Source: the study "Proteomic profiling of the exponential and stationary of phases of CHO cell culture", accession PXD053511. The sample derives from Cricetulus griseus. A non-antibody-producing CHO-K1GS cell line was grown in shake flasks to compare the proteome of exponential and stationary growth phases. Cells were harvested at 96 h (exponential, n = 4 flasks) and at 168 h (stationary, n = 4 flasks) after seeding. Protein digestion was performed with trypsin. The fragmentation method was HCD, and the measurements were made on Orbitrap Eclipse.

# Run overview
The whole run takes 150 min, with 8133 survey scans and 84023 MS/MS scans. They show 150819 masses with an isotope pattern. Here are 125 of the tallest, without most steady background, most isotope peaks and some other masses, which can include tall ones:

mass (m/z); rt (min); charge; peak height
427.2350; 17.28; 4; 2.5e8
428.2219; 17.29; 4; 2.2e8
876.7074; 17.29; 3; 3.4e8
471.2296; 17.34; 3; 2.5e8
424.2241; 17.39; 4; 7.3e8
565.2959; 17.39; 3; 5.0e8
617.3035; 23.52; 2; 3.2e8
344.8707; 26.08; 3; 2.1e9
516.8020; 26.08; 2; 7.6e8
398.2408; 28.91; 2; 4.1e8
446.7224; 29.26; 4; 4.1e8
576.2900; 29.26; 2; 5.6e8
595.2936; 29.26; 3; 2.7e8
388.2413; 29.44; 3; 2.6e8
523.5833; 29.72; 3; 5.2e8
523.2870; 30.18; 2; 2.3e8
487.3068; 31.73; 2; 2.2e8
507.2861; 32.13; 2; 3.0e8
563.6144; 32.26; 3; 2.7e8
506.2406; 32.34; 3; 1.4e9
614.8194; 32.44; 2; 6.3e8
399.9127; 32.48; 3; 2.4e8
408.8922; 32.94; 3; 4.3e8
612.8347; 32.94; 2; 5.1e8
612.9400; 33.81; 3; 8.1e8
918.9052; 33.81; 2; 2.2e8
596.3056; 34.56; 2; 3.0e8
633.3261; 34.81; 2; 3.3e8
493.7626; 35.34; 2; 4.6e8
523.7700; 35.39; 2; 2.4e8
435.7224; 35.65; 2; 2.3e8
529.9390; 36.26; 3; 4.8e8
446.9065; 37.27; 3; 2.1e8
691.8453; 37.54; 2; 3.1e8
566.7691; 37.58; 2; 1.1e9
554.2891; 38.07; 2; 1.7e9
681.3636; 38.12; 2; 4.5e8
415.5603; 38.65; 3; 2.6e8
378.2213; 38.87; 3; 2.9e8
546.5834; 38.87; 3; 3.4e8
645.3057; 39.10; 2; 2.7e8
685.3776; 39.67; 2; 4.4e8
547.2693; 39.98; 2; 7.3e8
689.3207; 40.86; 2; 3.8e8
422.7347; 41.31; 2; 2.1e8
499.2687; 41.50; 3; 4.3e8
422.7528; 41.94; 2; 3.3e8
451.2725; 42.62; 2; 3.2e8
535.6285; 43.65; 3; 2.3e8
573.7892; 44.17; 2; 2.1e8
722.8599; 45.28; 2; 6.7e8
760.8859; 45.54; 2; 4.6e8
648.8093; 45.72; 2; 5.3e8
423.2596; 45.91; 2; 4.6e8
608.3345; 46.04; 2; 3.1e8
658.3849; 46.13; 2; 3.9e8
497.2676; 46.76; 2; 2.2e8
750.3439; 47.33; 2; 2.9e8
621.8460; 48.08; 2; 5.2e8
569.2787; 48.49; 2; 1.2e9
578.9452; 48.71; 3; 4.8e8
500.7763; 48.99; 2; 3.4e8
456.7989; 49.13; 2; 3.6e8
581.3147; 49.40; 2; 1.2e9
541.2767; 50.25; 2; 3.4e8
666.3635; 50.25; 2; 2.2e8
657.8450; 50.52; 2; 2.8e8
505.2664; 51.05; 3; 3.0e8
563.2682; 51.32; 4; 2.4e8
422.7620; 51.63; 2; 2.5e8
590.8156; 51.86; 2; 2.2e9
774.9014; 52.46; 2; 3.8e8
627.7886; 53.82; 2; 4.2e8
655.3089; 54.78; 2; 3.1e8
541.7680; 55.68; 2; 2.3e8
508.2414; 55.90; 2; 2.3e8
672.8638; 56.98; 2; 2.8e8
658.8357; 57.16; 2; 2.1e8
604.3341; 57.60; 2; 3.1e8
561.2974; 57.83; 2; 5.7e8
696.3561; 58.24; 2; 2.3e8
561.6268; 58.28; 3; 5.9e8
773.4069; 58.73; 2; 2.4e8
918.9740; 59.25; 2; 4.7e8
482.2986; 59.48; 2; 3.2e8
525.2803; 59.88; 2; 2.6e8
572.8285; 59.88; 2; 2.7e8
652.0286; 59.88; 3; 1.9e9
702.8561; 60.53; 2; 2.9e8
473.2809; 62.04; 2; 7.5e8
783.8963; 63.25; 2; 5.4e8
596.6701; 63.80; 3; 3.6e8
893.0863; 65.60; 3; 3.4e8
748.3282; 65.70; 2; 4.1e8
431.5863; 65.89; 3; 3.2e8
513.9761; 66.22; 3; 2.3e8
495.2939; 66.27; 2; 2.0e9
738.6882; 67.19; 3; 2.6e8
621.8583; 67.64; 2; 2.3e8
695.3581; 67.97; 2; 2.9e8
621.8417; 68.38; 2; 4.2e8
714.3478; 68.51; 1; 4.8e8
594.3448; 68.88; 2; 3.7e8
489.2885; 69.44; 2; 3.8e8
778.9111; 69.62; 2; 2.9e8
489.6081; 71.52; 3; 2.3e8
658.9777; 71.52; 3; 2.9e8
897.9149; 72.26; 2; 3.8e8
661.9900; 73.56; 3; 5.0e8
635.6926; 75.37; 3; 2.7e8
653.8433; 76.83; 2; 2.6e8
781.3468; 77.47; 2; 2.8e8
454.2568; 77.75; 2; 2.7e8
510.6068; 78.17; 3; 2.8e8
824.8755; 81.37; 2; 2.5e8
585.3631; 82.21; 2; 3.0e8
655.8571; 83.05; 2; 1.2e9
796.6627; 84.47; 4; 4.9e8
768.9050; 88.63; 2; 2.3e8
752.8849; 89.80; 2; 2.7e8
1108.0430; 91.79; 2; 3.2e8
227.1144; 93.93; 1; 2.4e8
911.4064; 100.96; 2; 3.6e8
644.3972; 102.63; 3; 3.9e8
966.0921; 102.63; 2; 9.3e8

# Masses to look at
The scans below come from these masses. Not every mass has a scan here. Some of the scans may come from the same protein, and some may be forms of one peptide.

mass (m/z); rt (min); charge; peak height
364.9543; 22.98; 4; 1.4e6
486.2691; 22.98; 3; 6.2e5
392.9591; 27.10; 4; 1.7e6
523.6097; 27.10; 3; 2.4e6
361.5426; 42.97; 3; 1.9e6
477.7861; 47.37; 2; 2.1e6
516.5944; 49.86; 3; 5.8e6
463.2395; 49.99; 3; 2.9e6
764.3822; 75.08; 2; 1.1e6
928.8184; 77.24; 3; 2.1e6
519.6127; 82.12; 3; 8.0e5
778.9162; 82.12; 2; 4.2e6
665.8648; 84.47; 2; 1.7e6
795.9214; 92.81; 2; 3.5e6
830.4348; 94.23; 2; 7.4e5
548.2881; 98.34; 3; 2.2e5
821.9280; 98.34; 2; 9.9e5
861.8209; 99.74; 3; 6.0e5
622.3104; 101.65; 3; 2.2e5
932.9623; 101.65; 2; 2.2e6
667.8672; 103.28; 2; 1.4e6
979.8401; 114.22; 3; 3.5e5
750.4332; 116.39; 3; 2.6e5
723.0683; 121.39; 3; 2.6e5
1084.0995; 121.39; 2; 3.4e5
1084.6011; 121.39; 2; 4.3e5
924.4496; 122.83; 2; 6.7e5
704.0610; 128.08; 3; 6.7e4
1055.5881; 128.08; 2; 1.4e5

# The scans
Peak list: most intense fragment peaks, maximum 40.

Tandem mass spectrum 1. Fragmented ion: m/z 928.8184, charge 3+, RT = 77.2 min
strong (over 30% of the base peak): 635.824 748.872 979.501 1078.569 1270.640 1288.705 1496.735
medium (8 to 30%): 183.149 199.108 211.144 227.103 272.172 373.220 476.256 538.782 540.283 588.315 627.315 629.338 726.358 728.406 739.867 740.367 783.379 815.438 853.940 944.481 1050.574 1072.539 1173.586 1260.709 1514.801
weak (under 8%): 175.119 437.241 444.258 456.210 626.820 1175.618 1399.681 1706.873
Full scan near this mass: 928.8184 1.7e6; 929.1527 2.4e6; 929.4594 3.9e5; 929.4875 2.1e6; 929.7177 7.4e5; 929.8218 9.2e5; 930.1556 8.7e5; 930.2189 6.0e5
Matched peaks: 175.119 = y1, 183.149 = internal-PI-28, 199.108 = internal-PT, 211.144 = internal-PI, 227.103 = internal-PE, 272.172 = y2, 373.220 = y3, 437.241 = internal-PIPE, 444.258 = y4, 456.210 = internal-EPTQ, 540.283 = b5, 588.315 = b11^2, 626.820 = y12-18^2, 627.315 = y12-17^2, 629.338 = y6, 635.824 = y12^2, 726.358 = b6, 728.406 = y7, 739.867 = y14-18^2, 740.367 = y14-18^2 M+1, 748.872 = y14^2, 783.379 = b7, 815.438 = y8, 853.940 = y16^2, 944.481 = y9, 979.501 = b9, 1050.574 = a10, 1072.539 = y10, 1078.569 = b10, 1173.586 = y11, 1175.618 = b11, 1260.709 = a12, 1270.640 = y12, 1288.705 = b12, 1399.681 = y13, 1496.735 = y14, 1514.801 = b14, 1706.873 = y16
Best candidate: STLTHWGPVVPIPEPTQESVGQATPR
Assignment confidence: secure
Also possible: n/a
Protein: Nucleolar pre-ribosomal-associated protein 1 isoform X2 (Urb1, A0A9J7GZC6)

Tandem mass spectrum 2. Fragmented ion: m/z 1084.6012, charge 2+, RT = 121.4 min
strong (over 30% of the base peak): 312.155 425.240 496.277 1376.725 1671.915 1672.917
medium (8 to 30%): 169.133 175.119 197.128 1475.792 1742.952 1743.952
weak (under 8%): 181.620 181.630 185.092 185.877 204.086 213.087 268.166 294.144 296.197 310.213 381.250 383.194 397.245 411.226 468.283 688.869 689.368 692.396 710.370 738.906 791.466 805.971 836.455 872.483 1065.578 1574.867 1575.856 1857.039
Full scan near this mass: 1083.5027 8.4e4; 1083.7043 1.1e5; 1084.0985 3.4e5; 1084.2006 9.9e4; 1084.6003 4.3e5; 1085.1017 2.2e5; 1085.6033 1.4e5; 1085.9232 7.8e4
Matched peaks: 169.133 = internal-PV-28, 175.119 = y1, 185.092 = a2, 197.128 = internal-PV, 213.087 = b2, 268.166 = internal-APV, 294.144 = b3-18, 296.197 = internal-PVV, 310.213 = internal-PVL, 312.155 = b3, 381.250 = internal-PVLA, 397.245 = a4, 411.226 = internal-VPVD, 425.240 = b4, 468.283 = a5, 496.277 = b5, 688.869 = y11^2, 689.368 = y11^2 M+1, 692.396 = b7, 710.370 = y5, 791.466 = b8, 836.455 = y14^2, 1065.578 = y8, 1376.725 = y11, 1475.792 = y12, 1574.867 = y13, 1671.915 = y14, 1672.917 = y14 M+1, 1742.952 = y15, 1743.952 = y15 M+1
Best candidate: DPVLAPVVPVDLLEYC[Carbamidomethyl]LVR at M+1
Assignment confidence: secure
Also possible: n/a
Protein: Nucleolar pre-ribosomal-associated protein 1 isoform X2 (Urb1, A0A9J7GZC6)

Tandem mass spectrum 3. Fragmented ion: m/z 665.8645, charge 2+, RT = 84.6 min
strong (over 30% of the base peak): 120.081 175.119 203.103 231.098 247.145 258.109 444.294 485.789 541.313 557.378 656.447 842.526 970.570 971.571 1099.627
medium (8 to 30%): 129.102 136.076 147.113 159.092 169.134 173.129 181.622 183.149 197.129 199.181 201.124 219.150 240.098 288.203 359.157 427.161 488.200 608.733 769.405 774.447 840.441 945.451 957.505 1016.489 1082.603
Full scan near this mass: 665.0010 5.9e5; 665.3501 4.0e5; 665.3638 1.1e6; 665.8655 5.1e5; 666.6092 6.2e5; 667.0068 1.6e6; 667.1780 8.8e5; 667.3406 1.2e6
Matched peaks: 159.092 = imm(W), 175.119 = y1, 203.103 = a2, 231.098 = b2, 240.098 = internal-EQ-18, 258.109 = internal-EQ, 288.203 = y2, 359.157 = b3, 444.294 = y4, 488.200 = b4, 541.313 = y9-18^2, 557.378 = y5, 656.447 = y6, 842.526 = y7, 971.571 = y8, 1082.603 = y9-17, 1099.627 = y9
Best candidate: TEQEWVLGVLR at M+1
Assignment confidence: secure
Also possible: n/a
Protein: Nucleolar pre-ribosomal-associated protein 1 isoform X2 (Urb1, A0A9J7GZC6)

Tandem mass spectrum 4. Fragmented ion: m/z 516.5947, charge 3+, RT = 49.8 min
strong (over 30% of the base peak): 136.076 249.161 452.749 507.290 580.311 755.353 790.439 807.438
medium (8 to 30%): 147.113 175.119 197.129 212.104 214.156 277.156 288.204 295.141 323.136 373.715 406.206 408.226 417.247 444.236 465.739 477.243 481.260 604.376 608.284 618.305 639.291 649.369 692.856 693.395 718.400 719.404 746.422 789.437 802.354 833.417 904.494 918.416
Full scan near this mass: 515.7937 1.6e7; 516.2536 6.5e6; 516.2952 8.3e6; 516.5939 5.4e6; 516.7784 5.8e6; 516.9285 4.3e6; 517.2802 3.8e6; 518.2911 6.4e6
Matched peaks: 136.076 = imm(Y), 175.119 = y1, 288.204 = y2, 373.715 = y6^2, 649.369 = y5, 692.856 = y11^2, 746.422 = y6, 802.354 = b6
Best candidate: YPFHEQPPTYLR
Assignment confidence: probable
Also possible: n/a
Protein: Lipase maturation factor (Lmf2, A0A8C2MQ27)
Probably co-isolated: IYFMAGSSR/2 at m/z 516.25, with 277.156 = b2, 406.206 = y4, 477.243 = y5, 608.284 = y6, 755.353 = y7, 918.416 = y8

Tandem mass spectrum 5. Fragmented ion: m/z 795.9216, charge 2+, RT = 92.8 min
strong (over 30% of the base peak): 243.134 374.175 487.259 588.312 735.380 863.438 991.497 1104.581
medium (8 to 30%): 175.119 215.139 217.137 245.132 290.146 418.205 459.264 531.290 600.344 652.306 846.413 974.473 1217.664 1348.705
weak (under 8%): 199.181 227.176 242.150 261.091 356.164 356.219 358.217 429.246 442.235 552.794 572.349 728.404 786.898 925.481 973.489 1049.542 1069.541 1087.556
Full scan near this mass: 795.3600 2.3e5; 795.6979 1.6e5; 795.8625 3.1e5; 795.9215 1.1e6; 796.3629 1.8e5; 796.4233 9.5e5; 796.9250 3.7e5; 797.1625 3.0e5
Matched peaks: 175.119 = y1, 199.181 = internal-LL-28, 215.139 = a2, 217.137 = internal-ML-28, 227.176 = internal-LL, 242.150 = internal-LQ, 243.134 = b2, 245.132 = internal-ML, 261.091 = internal-EM, 290.146 = y2, 356.164 = b3-18, 358.217 = internal-MLL, 374.175 = b3, 418.205 = y3, 459.264 = a4, 487.259 = b4, 531.290 = y4, 552.794 = y9^2, 572.349 = a5, 588.312 = y5, 600.344 = b5, 728.404 = b6, 735.380 = y6, 846.413 = y7-17, 863.438 = y7, 973.489 = y8-18, 974.473 = y8-17, 991.497 = y8, 1087.556 = y9-17, 1104.581 = y9, 1217.664 = y10, 1348.705 = y11
Best candidate: LEMLLQQFGLQDR
Assignment confidence: secure
Also possible: n/a
Protein: Lipase maturation factor (Lmf2, A0A8C2MQ27)

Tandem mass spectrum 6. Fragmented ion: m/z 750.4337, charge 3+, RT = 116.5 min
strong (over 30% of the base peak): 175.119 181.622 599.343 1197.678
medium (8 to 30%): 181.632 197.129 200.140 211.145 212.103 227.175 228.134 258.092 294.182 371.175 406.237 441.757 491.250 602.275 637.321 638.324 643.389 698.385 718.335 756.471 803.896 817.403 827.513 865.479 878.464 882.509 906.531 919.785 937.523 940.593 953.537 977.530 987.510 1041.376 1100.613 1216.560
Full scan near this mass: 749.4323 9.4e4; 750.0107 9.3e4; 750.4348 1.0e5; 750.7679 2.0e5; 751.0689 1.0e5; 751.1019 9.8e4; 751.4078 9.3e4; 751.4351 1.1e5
Matched peaks: 175.119 = y1, 197.129 = internal-VP, 200.140 = a2, 227.175 = internal-LL, 228.134 = b2, 258.092 = internal-PC[Carbamidomethyl], 371.175 = internal-PC[Carbamidomethyl]L, 599.343 = y10^2, 643.389 = y5, 698.385 = b6, 756.471 = y6, 827.513 = y7, 865.479 = b8-17, 882.509 = b8, 940.593 = y8, 953.537 = b9, 1197.678 = y10
Best candidate: NIQTQLLAAVPC[Carbamidomethyl]LALQQVLR
Assignment confidence: secure
Also possible: n/a
Protein: Nucleolar pre-ribosomal-associated protein 1 isoform X2 (Urb1, A0A9J7GZC6)

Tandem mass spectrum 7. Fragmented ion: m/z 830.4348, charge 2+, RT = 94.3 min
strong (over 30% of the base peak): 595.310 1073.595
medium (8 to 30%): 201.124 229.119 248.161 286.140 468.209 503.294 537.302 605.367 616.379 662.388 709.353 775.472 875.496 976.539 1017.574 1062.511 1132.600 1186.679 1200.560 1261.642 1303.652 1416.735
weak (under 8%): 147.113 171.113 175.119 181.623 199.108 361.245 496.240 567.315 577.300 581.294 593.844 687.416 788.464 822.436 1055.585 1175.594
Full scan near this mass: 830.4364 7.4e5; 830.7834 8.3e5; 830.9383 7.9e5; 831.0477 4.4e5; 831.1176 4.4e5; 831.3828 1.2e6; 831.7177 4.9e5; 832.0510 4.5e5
Matched peaks: 147.113 = y1, 201.124 = a2, 229.119 = b2, 248.161 = y2, 286.140 = b3, 361.245 = y3, 605.367 = y5, 662.388 = y6, 775.472 = y7, 1017.574 = y9, 1132.600 = y10, 1261.642 = y11
Best candidate: DLGLEDNQLGPFLTK
Assignment confidence: secure
Also possible: n/a
Protein: Transcription termination factor 3, mitochondrial (Mterf3, A0A9J7GJ46)
Probably co-isolated: TPEPAVPTGPDLQLPTSTALGTLGR/3 at m/z 830.45, with 175.119 = y1, 199.108 = b2, 496.240 = b5, 503.294 = y5, 595.310 = b6, 616.379 = y6, 687.416 = y7, 788.464 = y8, 875.496 = y9, 976.539 = y10, 1062.511 = b11, 1073.595 = y11, 1175.594 = b12, 1186.679 = y12, 1303.652 = b13, 1416.735 = b14

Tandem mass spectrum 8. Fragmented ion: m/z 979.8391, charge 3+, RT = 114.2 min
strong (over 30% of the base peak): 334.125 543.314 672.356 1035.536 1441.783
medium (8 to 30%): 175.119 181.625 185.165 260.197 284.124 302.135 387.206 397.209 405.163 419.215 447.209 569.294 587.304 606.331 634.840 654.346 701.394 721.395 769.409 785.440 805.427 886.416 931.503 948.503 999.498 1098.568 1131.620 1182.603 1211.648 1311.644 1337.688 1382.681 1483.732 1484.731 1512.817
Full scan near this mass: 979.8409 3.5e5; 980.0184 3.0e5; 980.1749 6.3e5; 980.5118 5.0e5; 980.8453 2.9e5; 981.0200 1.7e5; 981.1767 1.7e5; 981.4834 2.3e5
Matched peaks: 185.165 = a2, 260.197 = y2, 284.124 = internal-EPG, 302.135 = internal-TAE, 397.209 = internal-IEPG, 543.314 = y5, 569.294 = b6-18, 587.304 = b6, 654.346 = y6-18, 672.356 = y6, 785.440 = y7, 886.416 = b9, 948.503 = y8, 999.498 = b10, 1035.536 = y9, 1098.568 = b11, 1182.603 = y10, 1211.648 = b12, 1311.644 = y11, 1337.688 = b14-18, 1382.681 = y12, 1483.732 = y13, 1484.731 = y13 M+1
Best candidate: LVSGTEPDSLVLGSVTAEFSYIEPGELK
Assignment confidence: secure
Also possible: n/a
Protein: C2 calcium-dependent domain containing 2 (C2cd2, A0A8C2MQG4)
Probably co-isolated: MMAIAPNVTVMVGELVGAR/2 at m/z 980.02, with 175.119 = y1, 334.125 = b3, 447.209 = b4, 701.394 = y7, 931.503 = y9, 1131.620 = y11, 1441.783 = y14, 1512.817 = y15

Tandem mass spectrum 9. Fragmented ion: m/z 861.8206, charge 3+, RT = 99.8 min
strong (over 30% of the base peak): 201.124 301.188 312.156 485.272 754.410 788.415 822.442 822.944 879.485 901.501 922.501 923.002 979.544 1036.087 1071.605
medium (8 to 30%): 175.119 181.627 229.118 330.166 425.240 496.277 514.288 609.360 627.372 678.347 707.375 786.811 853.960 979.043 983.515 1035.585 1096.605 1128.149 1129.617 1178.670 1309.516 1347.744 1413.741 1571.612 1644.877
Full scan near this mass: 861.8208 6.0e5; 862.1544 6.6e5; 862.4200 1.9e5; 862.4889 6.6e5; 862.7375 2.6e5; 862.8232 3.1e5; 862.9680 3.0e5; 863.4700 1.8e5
Matched peaks: 201.124 = a2, 229.118 = b2, 301.188 = y3, 312.156 = b3-18, 330.166 = b3, 425.240 = b4-18, 485.272 = y5, 496.277 = b5-18, 514.288 = b5, 609.360 = b6-18, 627.372 = b6, 754.410 = y8, 822.442 = y16^2, 822.944 = y16^2 M+1, 922.501 = y18^2, 979.043 = y19^2, 983.515 = y10, 1035.585 = y20^2, 1096.605 = y11
Best candidate: EVTLALLSLPEAHLLTQPATPSPGK
Assignment confidence: probable
Also possible: n/a
Protein: Nucleolar pre-ribosomal-associated protein 1 isoform X2 (Urb1, A0A9J7GZC6)
Probably co-isolated: TSFDDRLEDDDFDLIEENLGVK/3 at m/z 862.40, with 788.415 = y7, 901.501 = y8, 1129.617 = y10, 1309.516 = b11, 1571.612 = b13

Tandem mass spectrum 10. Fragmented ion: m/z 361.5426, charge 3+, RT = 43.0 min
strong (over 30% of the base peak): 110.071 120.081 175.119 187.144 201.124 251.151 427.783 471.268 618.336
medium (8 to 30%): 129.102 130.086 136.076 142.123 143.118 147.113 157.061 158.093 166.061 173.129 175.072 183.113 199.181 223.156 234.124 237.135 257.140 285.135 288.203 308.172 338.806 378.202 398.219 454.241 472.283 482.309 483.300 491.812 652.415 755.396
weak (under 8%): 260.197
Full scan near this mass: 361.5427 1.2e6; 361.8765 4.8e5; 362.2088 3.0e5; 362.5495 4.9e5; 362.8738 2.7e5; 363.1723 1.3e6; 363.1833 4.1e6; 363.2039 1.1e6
Matched peaks: 110.071 = imm(H), 120.081 = imm(F), 158.093 = y1-17, 175.119 = y1, 187.144 = a2, 223.156 = internal-LH-28, 251.151 = internal-LH, 257.140 = internal-HF-28, 285.135 = internal-HF, 378.202 = y6^2, 398.219 = internal-LHF, 454.241 = y4-17, 471.268 = y4, 618.336 = y5, 755.396 = y6
Best candidate: TILHFPQAR
Assignment confidence: secure
Also possible: n/a
Protein: Nucleolar pre-ribosomal-associated protein 1 isoform X2 (Urb1, A0A9J7GZC6)

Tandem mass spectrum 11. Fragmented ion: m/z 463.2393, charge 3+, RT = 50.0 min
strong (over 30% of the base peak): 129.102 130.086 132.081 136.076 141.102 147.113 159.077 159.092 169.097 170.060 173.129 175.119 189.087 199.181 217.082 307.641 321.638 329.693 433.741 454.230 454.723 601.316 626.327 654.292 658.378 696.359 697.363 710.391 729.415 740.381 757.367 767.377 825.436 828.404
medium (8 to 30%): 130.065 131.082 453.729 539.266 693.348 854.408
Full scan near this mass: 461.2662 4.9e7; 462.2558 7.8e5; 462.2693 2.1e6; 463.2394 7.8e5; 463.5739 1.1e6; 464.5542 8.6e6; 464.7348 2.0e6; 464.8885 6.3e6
Matched peaks: 129.102 = y1-18, 130.086 = y1-17, 147.113 = y1, 159.092 = imm(W), 329.693 = y6^2, 433.741 = y8^2, 601.316 = y11^2, 658.378 = y6, 729.415 = y7
Best candidate: WSFTHAPETAIK
Assignment confidence: probable
Also possible: n/a
Protein: C2 calcium-dependent domain containing 2 (C2cd2, A0A8C2MQG4)

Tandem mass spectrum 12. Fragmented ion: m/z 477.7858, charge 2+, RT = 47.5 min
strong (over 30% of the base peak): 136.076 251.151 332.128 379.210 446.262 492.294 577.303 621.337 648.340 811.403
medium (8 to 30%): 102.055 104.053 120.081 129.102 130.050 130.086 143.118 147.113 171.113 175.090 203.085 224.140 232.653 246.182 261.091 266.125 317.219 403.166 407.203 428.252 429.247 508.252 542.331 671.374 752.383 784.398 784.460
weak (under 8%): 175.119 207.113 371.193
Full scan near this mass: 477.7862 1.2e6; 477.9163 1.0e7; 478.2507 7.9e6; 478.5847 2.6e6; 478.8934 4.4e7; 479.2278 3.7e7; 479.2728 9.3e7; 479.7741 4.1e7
Matched peaks: 102.055 = imm(E), 129.102 = y1-18, 130.086 = y1-17, 143.118 = a2, 147.113 = y1, 171.113 = b2, 428.252 = y8^2, 429.247 = y4, 542.331 = y5, 671.374 = y6, 784.460 = y7
Best candidate: VALELPANK
Assignment confidence: probable
Also possible: n/a
Protein: Nucleolar pre-ribosomal-associated protein 1 isoform X2 (Urb1, A0A9J7GZC6)
Probably co-isolated: IHQIEYAMEAVK/3 at m/z 477.92, with 246.182 = y2, 251.151 = b2, 317.219 = y3, 379.210 = b3, 446.262 = y4, 492.294 = b4, 577.303 = y5, 621.337 = b5, 648.340 = y6, 784.398 = b6, 811.403 = y7

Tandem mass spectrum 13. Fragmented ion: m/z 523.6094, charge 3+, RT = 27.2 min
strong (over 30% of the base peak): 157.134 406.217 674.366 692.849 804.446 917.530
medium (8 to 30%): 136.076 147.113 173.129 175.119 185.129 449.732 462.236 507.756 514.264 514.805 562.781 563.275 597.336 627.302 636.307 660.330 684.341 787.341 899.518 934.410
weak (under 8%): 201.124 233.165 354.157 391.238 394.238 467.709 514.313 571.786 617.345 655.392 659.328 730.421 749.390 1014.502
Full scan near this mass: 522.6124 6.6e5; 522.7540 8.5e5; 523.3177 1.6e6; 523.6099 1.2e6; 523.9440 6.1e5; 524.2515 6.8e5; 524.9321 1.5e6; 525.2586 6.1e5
Matched peaks: 147.113 = y1, 157.134 = a2, 185.129 = b2, 391.238 = y3, 462.236 = y11^3, 507.756 = y8^2, 562.781 = y9-18^2, 563.275 = y9-17^2, 571.786 = y9^2, 627.302 = y10-18^2, 636.307 = y10^2, 674.366 = b6-18, 684.341 = y11-17^2, 692.849 = y11^2, 749.390 = y6, 1014.502 = y8
Best candidate: AIIEQHQDKDLMK
Assignment confidence: secure
Also possible: n/a
Protein: Nucleolar pre-ribosomal-associated protein 1 isoform X2 (Urb1, A0A9J7GZC6)

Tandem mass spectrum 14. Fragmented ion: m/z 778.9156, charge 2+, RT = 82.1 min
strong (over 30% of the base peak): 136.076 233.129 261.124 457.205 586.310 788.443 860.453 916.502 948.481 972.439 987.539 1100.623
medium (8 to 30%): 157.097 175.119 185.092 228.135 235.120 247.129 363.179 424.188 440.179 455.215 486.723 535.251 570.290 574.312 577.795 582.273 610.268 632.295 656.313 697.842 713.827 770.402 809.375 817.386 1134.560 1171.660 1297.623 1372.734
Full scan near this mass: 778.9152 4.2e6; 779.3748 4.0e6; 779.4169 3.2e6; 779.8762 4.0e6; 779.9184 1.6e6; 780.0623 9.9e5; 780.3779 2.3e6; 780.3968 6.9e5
Matched peaks: 157.097 = a2, 175.119 = y1, 185.092 = b2, 228.135 = internal-LN, 440.179 = b5-17, 457.205 = b5, 570.290 = b6, 574.312 = y4, 770.402 = precursor-17^2, 788.443 = y6, 916.502 = y7, 987.539 = y8, 1100.623 = y9, 1171.660 = y10, 1372.734 = y12
Best candidate: SPSNALAQTLNWVR
Assignment confidence: secure
Also possible: n/a
Protein: Lipase maturation factor (Lmf2, A0A8C2MQ27)
Probably co-isolated: YPYWPHQPIEDL/2 at m/z 779.38, with 247.129 = y2, 261.124 = b2, 424.188 = b3, 586.310 = y5, 610.268 = b4, 948.481 = y8, 972.439 = b7, 1134.560 = y9, 1297.623 = y10

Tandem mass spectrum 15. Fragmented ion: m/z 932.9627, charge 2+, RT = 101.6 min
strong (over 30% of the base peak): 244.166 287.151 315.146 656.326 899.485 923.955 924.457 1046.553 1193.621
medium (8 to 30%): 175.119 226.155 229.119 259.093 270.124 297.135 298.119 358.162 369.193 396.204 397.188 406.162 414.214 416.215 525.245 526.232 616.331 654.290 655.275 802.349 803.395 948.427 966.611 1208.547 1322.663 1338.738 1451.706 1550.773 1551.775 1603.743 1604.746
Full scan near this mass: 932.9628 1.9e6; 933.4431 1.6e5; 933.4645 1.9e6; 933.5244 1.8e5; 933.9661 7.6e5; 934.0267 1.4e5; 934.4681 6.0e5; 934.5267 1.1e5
Matched peaks: 226.155 = y2-18, 229.119 = internal-VE, 244.166 = y2, 259.093 = internal-EE, 287.151 = a2, 297.135 = b2-18, 298.119 = b2-17, 315.146 = b2, 358.162 = internal-VEE, 396.204 = b3-18, 397.188 = b3-17, 406.162 = internal-EEF, 414.214 = b3, 416.215 = y4, 525.245 = b4-18, 526.232 = b4-17, 616.331 = y6, 654.290 = b5-18, 655.275 = b5-17, 802.349 = b6-17, 899.485 = y9, 923.955 = precursor-18^2, 924.457 = precursor-18^2 M+1, 948.427 = b7-18, 1046.553 = y10, 1193.621 = y11, 1322.663 = y12, 1451.706 = y13, 1550.773 = y14, 1551.775 = y14 M+1, 1603.743 = b14-18, 1604.746 = b14-18 M+1
Best candidate: QWVEEFFPSVSLGDPK
Assignment confidence: secure
Also possible: n/a
Protein: Lipase maturation factor (Lmf2, A0A8C2MQ27)

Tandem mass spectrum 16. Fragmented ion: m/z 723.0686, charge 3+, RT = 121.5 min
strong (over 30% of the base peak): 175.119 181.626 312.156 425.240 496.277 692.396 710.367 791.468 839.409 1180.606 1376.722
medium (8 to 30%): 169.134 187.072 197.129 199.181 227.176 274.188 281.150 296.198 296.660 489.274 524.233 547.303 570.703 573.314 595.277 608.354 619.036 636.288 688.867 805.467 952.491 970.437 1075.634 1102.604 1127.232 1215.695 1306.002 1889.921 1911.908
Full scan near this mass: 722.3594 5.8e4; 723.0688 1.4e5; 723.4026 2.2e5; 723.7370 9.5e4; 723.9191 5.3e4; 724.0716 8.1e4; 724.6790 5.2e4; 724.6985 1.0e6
Matched peaks: 169.134 = internal-PV-28, 175.119 = y1, 197.129 = internal-PV, 199.181 = internal-LL-28, 227.176 = internal-LL, 274.188 = y2, 296.198 = internal-PVV, 312.156 = b3, 425.240 = b4, 496.277 = b5, 547.303 = y4, 688.867 = y11^2, 692.396 = b7, 710.367 = y5, 791.468 = b8, 839.409 = y6, 952.491 = y7, 1180.606 = y9, 1215.695 = b12, 1376.722 = y11
Best candidate: DPVLAPVVPVDLLEYC[Carbamidomethyl]LVR
Assignment confidence: secure
Also possible: n/a
Protein: Nucleolar pre-ribosomal-associated protein 1 isoform X2 (Urb1, A0A9J7GZC6)

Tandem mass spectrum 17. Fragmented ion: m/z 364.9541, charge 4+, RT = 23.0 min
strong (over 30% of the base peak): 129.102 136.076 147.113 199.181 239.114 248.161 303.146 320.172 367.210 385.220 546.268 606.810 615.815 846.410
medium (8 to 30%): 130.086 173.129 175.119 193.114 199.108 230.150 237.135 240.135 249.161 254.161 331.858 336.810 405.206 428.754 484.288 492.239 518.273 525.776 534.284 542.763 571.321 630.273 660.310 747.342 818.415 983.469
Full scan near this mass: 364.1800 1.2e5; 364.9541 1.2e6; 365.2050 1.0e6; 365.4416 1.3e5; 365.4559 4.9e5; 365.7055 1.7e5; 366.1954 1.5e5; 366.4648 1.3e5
Matched peaks: 129.102 = y1-18, 130.086 = y1-17, 136.076 = imm(Y), 147.113 = y1, 193.114 = y3^2, 199.181 = a2, 230.150 = y2-18, 237.135 = internal-VH, 239.114 = internal-HT, 248.161 = y2, 254.161 = internal-RP, 320.172 = internal-YR, 367.210 = y3-18, 385.220 = y3, 484.288 = y4, 534.284 = y9^2, 546.268 = internal-YRPE, 571.321 = y5, 606.810 = y10-18^2, 615.815 = y10^2
Best candidate: LLYRPENSVHTK
Assignment confidence: secure
Also possible: n/a
Protein: Nucleolar pre-ribosomal-associated protein 1 isoform X2 (Urb1, A0A9J7GZC6)

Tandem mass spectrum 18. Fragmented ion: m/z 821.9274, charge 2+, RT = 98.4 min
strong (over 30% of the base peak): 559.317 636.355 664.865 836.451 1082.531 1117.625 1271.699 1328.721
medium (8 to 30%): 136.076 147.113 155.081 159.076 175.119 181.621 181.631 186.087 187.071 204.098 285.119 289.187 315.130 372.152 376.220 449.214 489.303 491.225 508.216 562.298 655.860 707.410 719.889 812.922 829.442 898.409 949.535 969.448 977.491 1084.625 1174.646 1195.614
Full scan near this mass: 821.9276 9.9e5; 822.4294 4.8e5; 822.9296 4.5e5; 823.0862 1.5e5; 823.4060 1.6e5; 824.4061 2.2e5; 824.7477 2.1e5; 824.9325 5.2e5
Matched peaks: 147.113 = y1, 155.081 = internal-GP, 159.076 = a2, 186.087 = internal-QG, 187.071 = b2, 289.187 = y3, 315.130 = b3, 372.152 = b4, 376.220 = y4, 489.303 = y5, 508.216 = b6-18, 559.317 = y11^2, 636.355 = y13^2, 655.860 = y14-18^2, 664.865 = y14^2, 707.410 = y7, 719.889 = y15-18^2, 812.922 = precursor-18^2, 836.451 = y8, 949.535 = y9, 1117.625 = y11, 1174.646 = y12, 1271.699 = y13, 1328.721 = y14
Best candidate: DAQGPGPALEAFISAAK
Assignment confidence: secure
Also possible: n/a
Protein: Nucleolar pre-ribosomal-associated protein 1 isoform X2 (Urb1, A0A9J7GZC6)

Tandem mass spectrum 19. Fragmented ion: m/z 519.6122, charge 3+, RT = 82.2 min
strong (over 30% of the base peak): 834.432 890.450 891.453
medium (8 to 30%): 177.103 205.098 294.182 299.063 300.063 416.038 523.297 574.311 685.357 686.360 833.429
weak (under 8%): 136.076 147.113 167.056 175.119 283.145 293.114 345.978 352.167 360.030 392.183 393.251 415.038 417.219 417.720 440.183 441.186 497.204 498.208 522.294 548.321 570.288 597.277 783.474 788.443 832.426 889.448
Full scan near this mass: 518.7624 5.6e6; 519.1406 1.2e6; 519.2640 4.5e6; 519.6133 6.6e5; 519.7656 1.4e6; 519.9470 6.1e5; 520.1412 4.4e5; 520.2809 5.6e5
Same neutral mass as scan 14, at another charge and at about the same time. Recurring here: that scan's b6, y1, y4 and y6.
Matched peaks: 175.119 = y1, 440.183 = b5-17, 570.288 = b6, 574.311 = y4, 788.443 = y6
Best candidate: SPSNALAQTLNWVR
Assignment confidence: probable
Also possible: n/a
Protein: Lipase maturation factor (Lmf2, A0A8C2MQ27)
Probably co-isolated: FGFYEVFK/2 at m/z 518.76, with 147.113 = y1, 205.098 = b2, 294.182 = y2, 352.167 = b3, 393.251 = y3, 522.294 = y4, 685.357 = y5, 832.426 = y6, 889.448 = y7

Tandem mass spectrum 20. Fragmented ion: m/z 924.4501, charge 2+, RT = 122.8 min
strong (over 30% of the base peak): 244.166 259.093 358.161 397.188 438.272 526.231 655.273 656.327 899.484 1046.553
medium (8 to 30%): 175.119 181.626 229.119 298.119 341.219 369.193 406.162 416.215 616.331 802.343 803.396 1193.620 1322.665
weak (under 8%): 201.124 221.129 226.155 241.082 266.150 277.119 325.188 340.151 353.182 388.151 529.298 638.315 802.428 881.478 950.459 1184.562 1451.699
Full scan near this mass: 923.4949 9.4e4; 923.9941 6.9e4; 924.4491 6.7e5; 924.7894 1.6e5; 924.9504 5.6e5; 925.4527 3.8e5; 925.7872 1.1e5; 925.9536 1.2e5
Against scan 15, the neutral mass is about 17.03 Da lighter. The peaks in common include that scan's y2, y4, y6, y9, y10, y11, y12 and y13. Moved by the same mass: scan 15's b2 to 298.119, b3 to 397.188.
Matched peaks: 201.124 = internal-SL, 226.155 = y2-18, 229.119 = internal-VE, 241.082 = internal-EE-18, 244.166 = y2, 259.093 = internal-EE, 277.119 = internal-EF, 298.119 = b2, 340.151 = internal-VEE-18, 358.161 = internal-VEE, 369.193 = a3, 388.151 = internal-EEF-18, 397.188 = b3, 406.162 = internal-EEF, 416.215 = y4, 526.231 = b4, 529.298 = y5, 616.331 = y6, 655.273 = b5, 802.343 = b6, 802.428 = y8, 881.478 = y9-18, 899.484 = y9, 1046.553 = y10, 1193.620 = y11, 1322.665 = y12, 1451.699 = y13
Best candidate: [Gln->pyro-Glu]-QWVEEFFPSVSLGDPK
Assignment confidence: secure
Also possible: n/a
Protein: Lipase maturation factor (Lmf2, A0A8C2MQ27)

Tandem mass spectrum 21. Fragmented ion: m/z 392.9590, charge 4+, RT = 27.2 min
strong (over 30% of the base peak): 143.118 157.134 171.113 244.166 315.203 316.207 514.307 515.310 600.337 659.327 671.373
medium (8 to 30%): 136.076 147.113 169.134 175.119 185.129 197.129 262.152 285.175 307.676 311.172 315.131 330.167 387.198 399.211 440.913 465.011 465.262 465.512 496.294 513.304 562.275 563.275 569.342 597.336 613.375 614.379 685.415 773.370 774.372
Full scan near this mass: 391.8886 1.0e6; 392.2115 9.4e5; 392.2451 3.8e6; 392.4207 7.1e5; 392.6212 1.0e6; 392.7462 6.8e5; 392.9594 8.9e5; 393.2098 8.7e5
Matched peaks: 147.113 = y1, 157.134 = a2, 185.129 = b2, 563.275 = y9-17^2
Best candidate: AIIEQHQDKDLMK
Assignment confidence: uncertain
Also possible: n/a
Protein: Nucleolar pre-ribosomal-associated protein 1 isoform X2 (Urb1, A0A9J7GZC6), if the peptide is right
Probably co-isolated: TERPLPVNPYHSR/4 at m/z 392.21, with 175.119 = y1, 262.152 = y2, 387.198 = b3, 399.211 = y3, 562.275 = y4, 597.336 = b5, 659.327 = y5, 773.370 = y6

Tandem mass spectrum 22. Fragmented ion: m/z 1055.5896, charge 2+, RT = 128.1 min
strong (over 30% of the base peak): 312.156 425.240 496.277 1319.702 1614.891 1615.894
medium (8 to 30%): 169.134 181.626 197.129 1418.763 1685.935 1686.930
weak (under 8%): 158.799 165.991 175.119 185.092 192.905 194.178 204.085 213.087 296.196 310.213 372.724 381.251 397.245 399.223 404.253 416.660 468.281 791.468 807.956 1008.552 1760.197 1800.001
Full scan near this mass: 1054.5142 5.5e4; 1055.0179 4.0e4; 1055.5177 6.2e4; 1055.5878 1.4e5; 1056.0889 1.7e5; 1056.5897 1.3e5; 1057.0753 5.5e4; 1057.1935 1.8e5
Against scan 16, this peptide measures about 57.02 Da lighter. Shared peaks include scan 16's b3, b4, b5, b8 and y1. Moved by the same mass: that scan's y11 to 1319.702.
Matched peaks: 169.134 = internal-PV-28, 175.119 = y1, 185.092 = a2, 197.129 = internal-PV, 213.087 = b2, 296.196 = internal-PVV, 310.213 = internal-PVL, 312.156 = b3, 381.251 = internal-PVLA, 397.245 = a4, 425.240 = b4, 468.281 = a5, 496.277 = b5, 791.468 = b8, 807.956 = y14^2, 1008.552 = y8, 1319.702 = y11, 1418.763 = y12, 1614.891 = y14, 1615.894 = y14 M+1, 1685.935 = y15, 1686.930 = y15 M+1
Best candidate: DPVLAPVVPVDLLEYCLVR
Assignment confidence: probable
Also possible: n/a
Protein: Nucleolar pre-ribosomal-associated protein 1 isoform X2 (Urb1, A0A9J7GZC6)

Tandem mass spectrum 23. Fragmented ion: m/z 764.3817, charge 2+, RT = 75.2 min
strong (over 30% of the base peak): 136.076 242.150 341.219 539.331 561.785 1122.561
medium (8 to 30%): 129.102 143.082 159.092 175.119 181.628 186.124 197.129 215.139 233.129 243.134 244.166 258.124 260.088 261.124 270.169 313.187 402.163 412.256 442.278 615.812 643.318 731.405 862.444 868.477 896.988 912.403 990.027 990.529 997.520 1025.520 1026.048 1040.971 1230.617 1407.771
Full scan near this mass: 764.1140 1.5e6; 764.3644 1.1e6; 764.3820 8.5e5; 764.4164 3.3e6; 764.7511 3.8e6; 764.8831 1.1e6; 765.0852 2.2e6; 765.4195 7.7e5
Matched peaks: 136.076 = imm(Y), 175.119 = y1, 215.139 = a2, 243.134 = b2, 561.785 = y9^2, 643.318 = y10^2, 731.405 = y6, 862.444 = y7, 1122.561 = y9
Best candidate: ELYPYMESVQIR
Assignment confidence: secure
Also possible: n/a
Protein: Nucleolar pre-ribosomal-associated protein 1 isoform X2 (Urb1, A0A9J7GZC6)
Probably co-isolated: AAVAWEAGKPLSIEEVEVAPPK/3 at m/z 764.42, with 143.082 = b2, 242.150 = b3, 244.166 = y2, 313.187 = b4, 341.219 = y3, 412.256 = y4, 868.477 = y8, 997.520 = y9, 1407.771 = y13

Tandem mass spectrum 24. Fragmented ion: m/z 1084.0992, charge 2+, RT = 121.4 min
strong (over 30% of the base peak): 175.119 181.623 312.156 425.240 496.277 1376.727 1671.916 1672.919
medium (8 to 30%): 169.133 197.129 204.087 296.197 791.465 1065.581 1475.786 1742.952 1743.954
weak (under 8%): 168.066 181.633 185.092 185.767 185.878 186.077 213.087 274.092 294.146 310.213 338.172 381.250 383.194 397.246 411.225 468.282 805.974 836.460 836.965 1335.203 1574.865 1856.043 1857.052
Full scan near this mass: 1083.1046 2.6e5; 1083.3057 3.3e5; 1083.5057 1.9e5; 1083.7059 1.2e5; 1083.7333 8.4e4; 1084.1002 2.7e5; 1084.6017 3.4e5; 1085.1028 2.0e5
The same neutral mass as scan 16, in a different charge state and at about the same time. Shared peaks include that scan's b3, b4, b5, b8, y1 and y11.
Matched peaks: 169.133 = internal-PV-28, 175.119 = y1, 185.092 = a2, 197.129 = internal-PV, 213.087 = b2, 294.146 = b3-18, 296.197 = internal-PVV, 310.213 = internal-PVL, 312.156 = b3, 381.250 = internal-PVLA, 397.246 = a4, 411.225 = internal-VPVD, 425.240 = b4, 468.282 = a5, 496.277 = b5, 791.465 = b8, 836.460 = y14^2, 836.965 = y14^2 M+1, 1065.581 = y8, 1376.727 = y11, 1475.786 = y12, 1574.865 = y13, 1671.916 = y14, 1672.919 = y14 M+1, 1742.952 = y15, 1743.954 = y15 M+1, 1856.043 = y16, 1857.052 = y16 M+1
Best candidate: DPVLAPVVPVDLLEYC[Carbamidomethyl]LVR
Assignment confidence: secure
Also possible: n/a
Protein: Nucleolar pre-ribosomal-associated protein 1 isoform X2 (Urb1, A0A9J7GZC6)

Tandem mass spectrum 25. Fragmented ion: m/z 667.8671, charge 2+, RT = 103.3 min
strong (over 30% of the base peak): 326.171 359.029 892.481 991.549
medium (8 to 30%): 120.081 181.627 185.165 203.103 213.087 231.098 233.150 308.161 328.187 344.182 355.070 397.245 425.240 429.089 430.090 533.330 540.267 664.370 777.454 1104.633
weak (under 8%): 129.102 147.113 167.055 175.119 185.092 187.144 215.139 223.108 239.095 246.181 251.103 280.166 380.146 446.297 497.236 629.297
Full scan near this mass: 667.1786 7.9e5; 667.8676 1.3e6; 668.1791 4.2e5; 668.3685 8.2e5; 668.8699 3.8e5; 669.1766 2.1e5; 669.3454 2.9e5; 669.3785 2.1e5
Matched peaks: 129.102 = y1-18, 147.113 = y1, 187.144 = internal-TL-28, 203.103 = a2, 213.087 = b2-18, 215.139 = internal-TL, 231.098 = b2, 246.181 = y2, 326.171 = b3-18, 328.187 = internal-LVD, 344.182 = b3, 425.240 = b4-18, 446.297 = y4, 533.330 = y5, 540.267 = b5-18, 664.370 = y6, 777.454 = y7, 892.481 = y8, 991.549 = y9, 1104.633 = y10
Best candidate: ETLVDLMSTVVK
Assignment confidence: secure
Also possible: n/a
Protein: Nucleolar pre-ribosomal-associated protein 1 isoform X2 (Urb1, A0A9J7GZC6)

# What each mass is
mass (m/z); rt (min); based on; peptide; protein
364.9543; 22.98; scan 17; LLYRPENSVHTK; Urb1
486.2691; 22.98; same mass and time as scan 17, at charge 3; LLYRPENSVHTK; Urb1
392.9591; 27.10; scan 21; AIIEQHQDKDLMK (uncertain); Urb1, if the peptide is right
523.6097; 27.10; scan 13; AIIEQHQDKDLMK; Urb1
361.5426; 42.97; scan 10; TILHFPQAR; Urb1
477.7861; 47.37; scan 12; VALELPANK; Urb1
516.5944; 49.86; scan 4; YPFHEQPPTYLR; Lmf2
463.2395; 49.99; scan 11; WSFTHAPETAIK; C2cd2
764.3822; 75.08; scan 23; ELYPYMESVQIR; Urb1
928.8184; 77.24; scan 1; STLTHWGPVVPIPEPTQESVGQATPR; Urb1
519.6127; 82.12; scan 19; SPSNALAQTLNWVR; Lmf2
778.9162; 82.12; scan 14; SPSNALAQTLNWVR; Lmf2
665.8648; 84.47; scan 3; TEQEWVLGVLR at M+1; Urb1
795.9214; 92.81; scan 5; LEMLLQQFGLQDR; Lmf2
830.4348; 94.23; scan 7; DLGLEDNQLGPFLTK; Mterf3
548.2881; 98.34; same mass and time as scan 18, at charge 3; DAQGPGPALEAFISAAK; Urb1
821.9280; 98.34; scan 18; DAQGPGPALEAFISAAK; Urb1
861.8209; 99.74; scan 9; EVTLALLSLPEAHLLTQPATPSPGK; Urb1
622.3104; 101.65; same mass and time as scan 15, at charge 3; QWVEEFFPSVSLGDPK; Lmf2
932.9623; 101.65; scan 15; QWVEEFFPSVSLGDPK; Lmf2
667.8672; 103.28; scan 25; ETLVDLMSTVVK; Urb1
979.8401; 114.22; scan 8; LVSGTEPDSLVLGSVTAEFSYIEPGELK; C2cd2
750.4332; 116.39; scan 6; NIQTQLLAAVPC[Carbamidomethyl]LALQQVLR; Urb1
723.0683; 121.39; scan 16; DPVLAPVVPVDLLEYC[Carbamidomethyl]LVR; Urb1
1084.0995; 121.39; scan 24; DPVLAPVVPVDLLEYC[Carbamidomethyl]LVR; Urb1
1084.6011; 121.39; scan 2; DPVLAPVVPVDLLEYC[Carbamidomethyl]LVR at M+1; Urb1
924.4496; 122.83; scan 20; [Gln->pyro-Glu]-QWVEEFFPSVSLGDPK; Lmf2
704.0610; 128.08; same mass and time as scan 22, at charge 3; DPVLAPVVPVDLLEYCLVR; Urb1
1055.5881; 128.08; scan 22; DPVLAPVVPVDLLEYCLVR; Urb1

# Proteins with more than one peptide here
- Scans 1, 2, 3, 6, 9, 10, 12, 13, 16, 17, 18, 22, 23, 24 and 25: 12 peptides of Nucleolar pre-ribosomal-associated protein 1 isoform X2 (Urb1, A0A9J7GZC6). These scans cover residues 37-53, 639-647, 937-956, 1139-1175, 1236-1254, 1484-1495, 1531-1542, 1632-1640, 1812-1822, 2029-2041 and 2090-2115 of its 2297 residues. Scan 21 may belong here too.
- Scans 4, 5, 14, 15, 19 and 20: 4 peptides of Lipase maturation factor (Lmf2, A0A8C2MQ27). These scans cover residues 543-554, 575-603 and 610-623 of its 699 residues.
- Scans 8 and 11: 2 peptides of C2 calcium-dependent domain containing 2 (C2cd2, A0A8C2MQG4). These scans cover residues 176-187 and 360-387 of its 697 residues.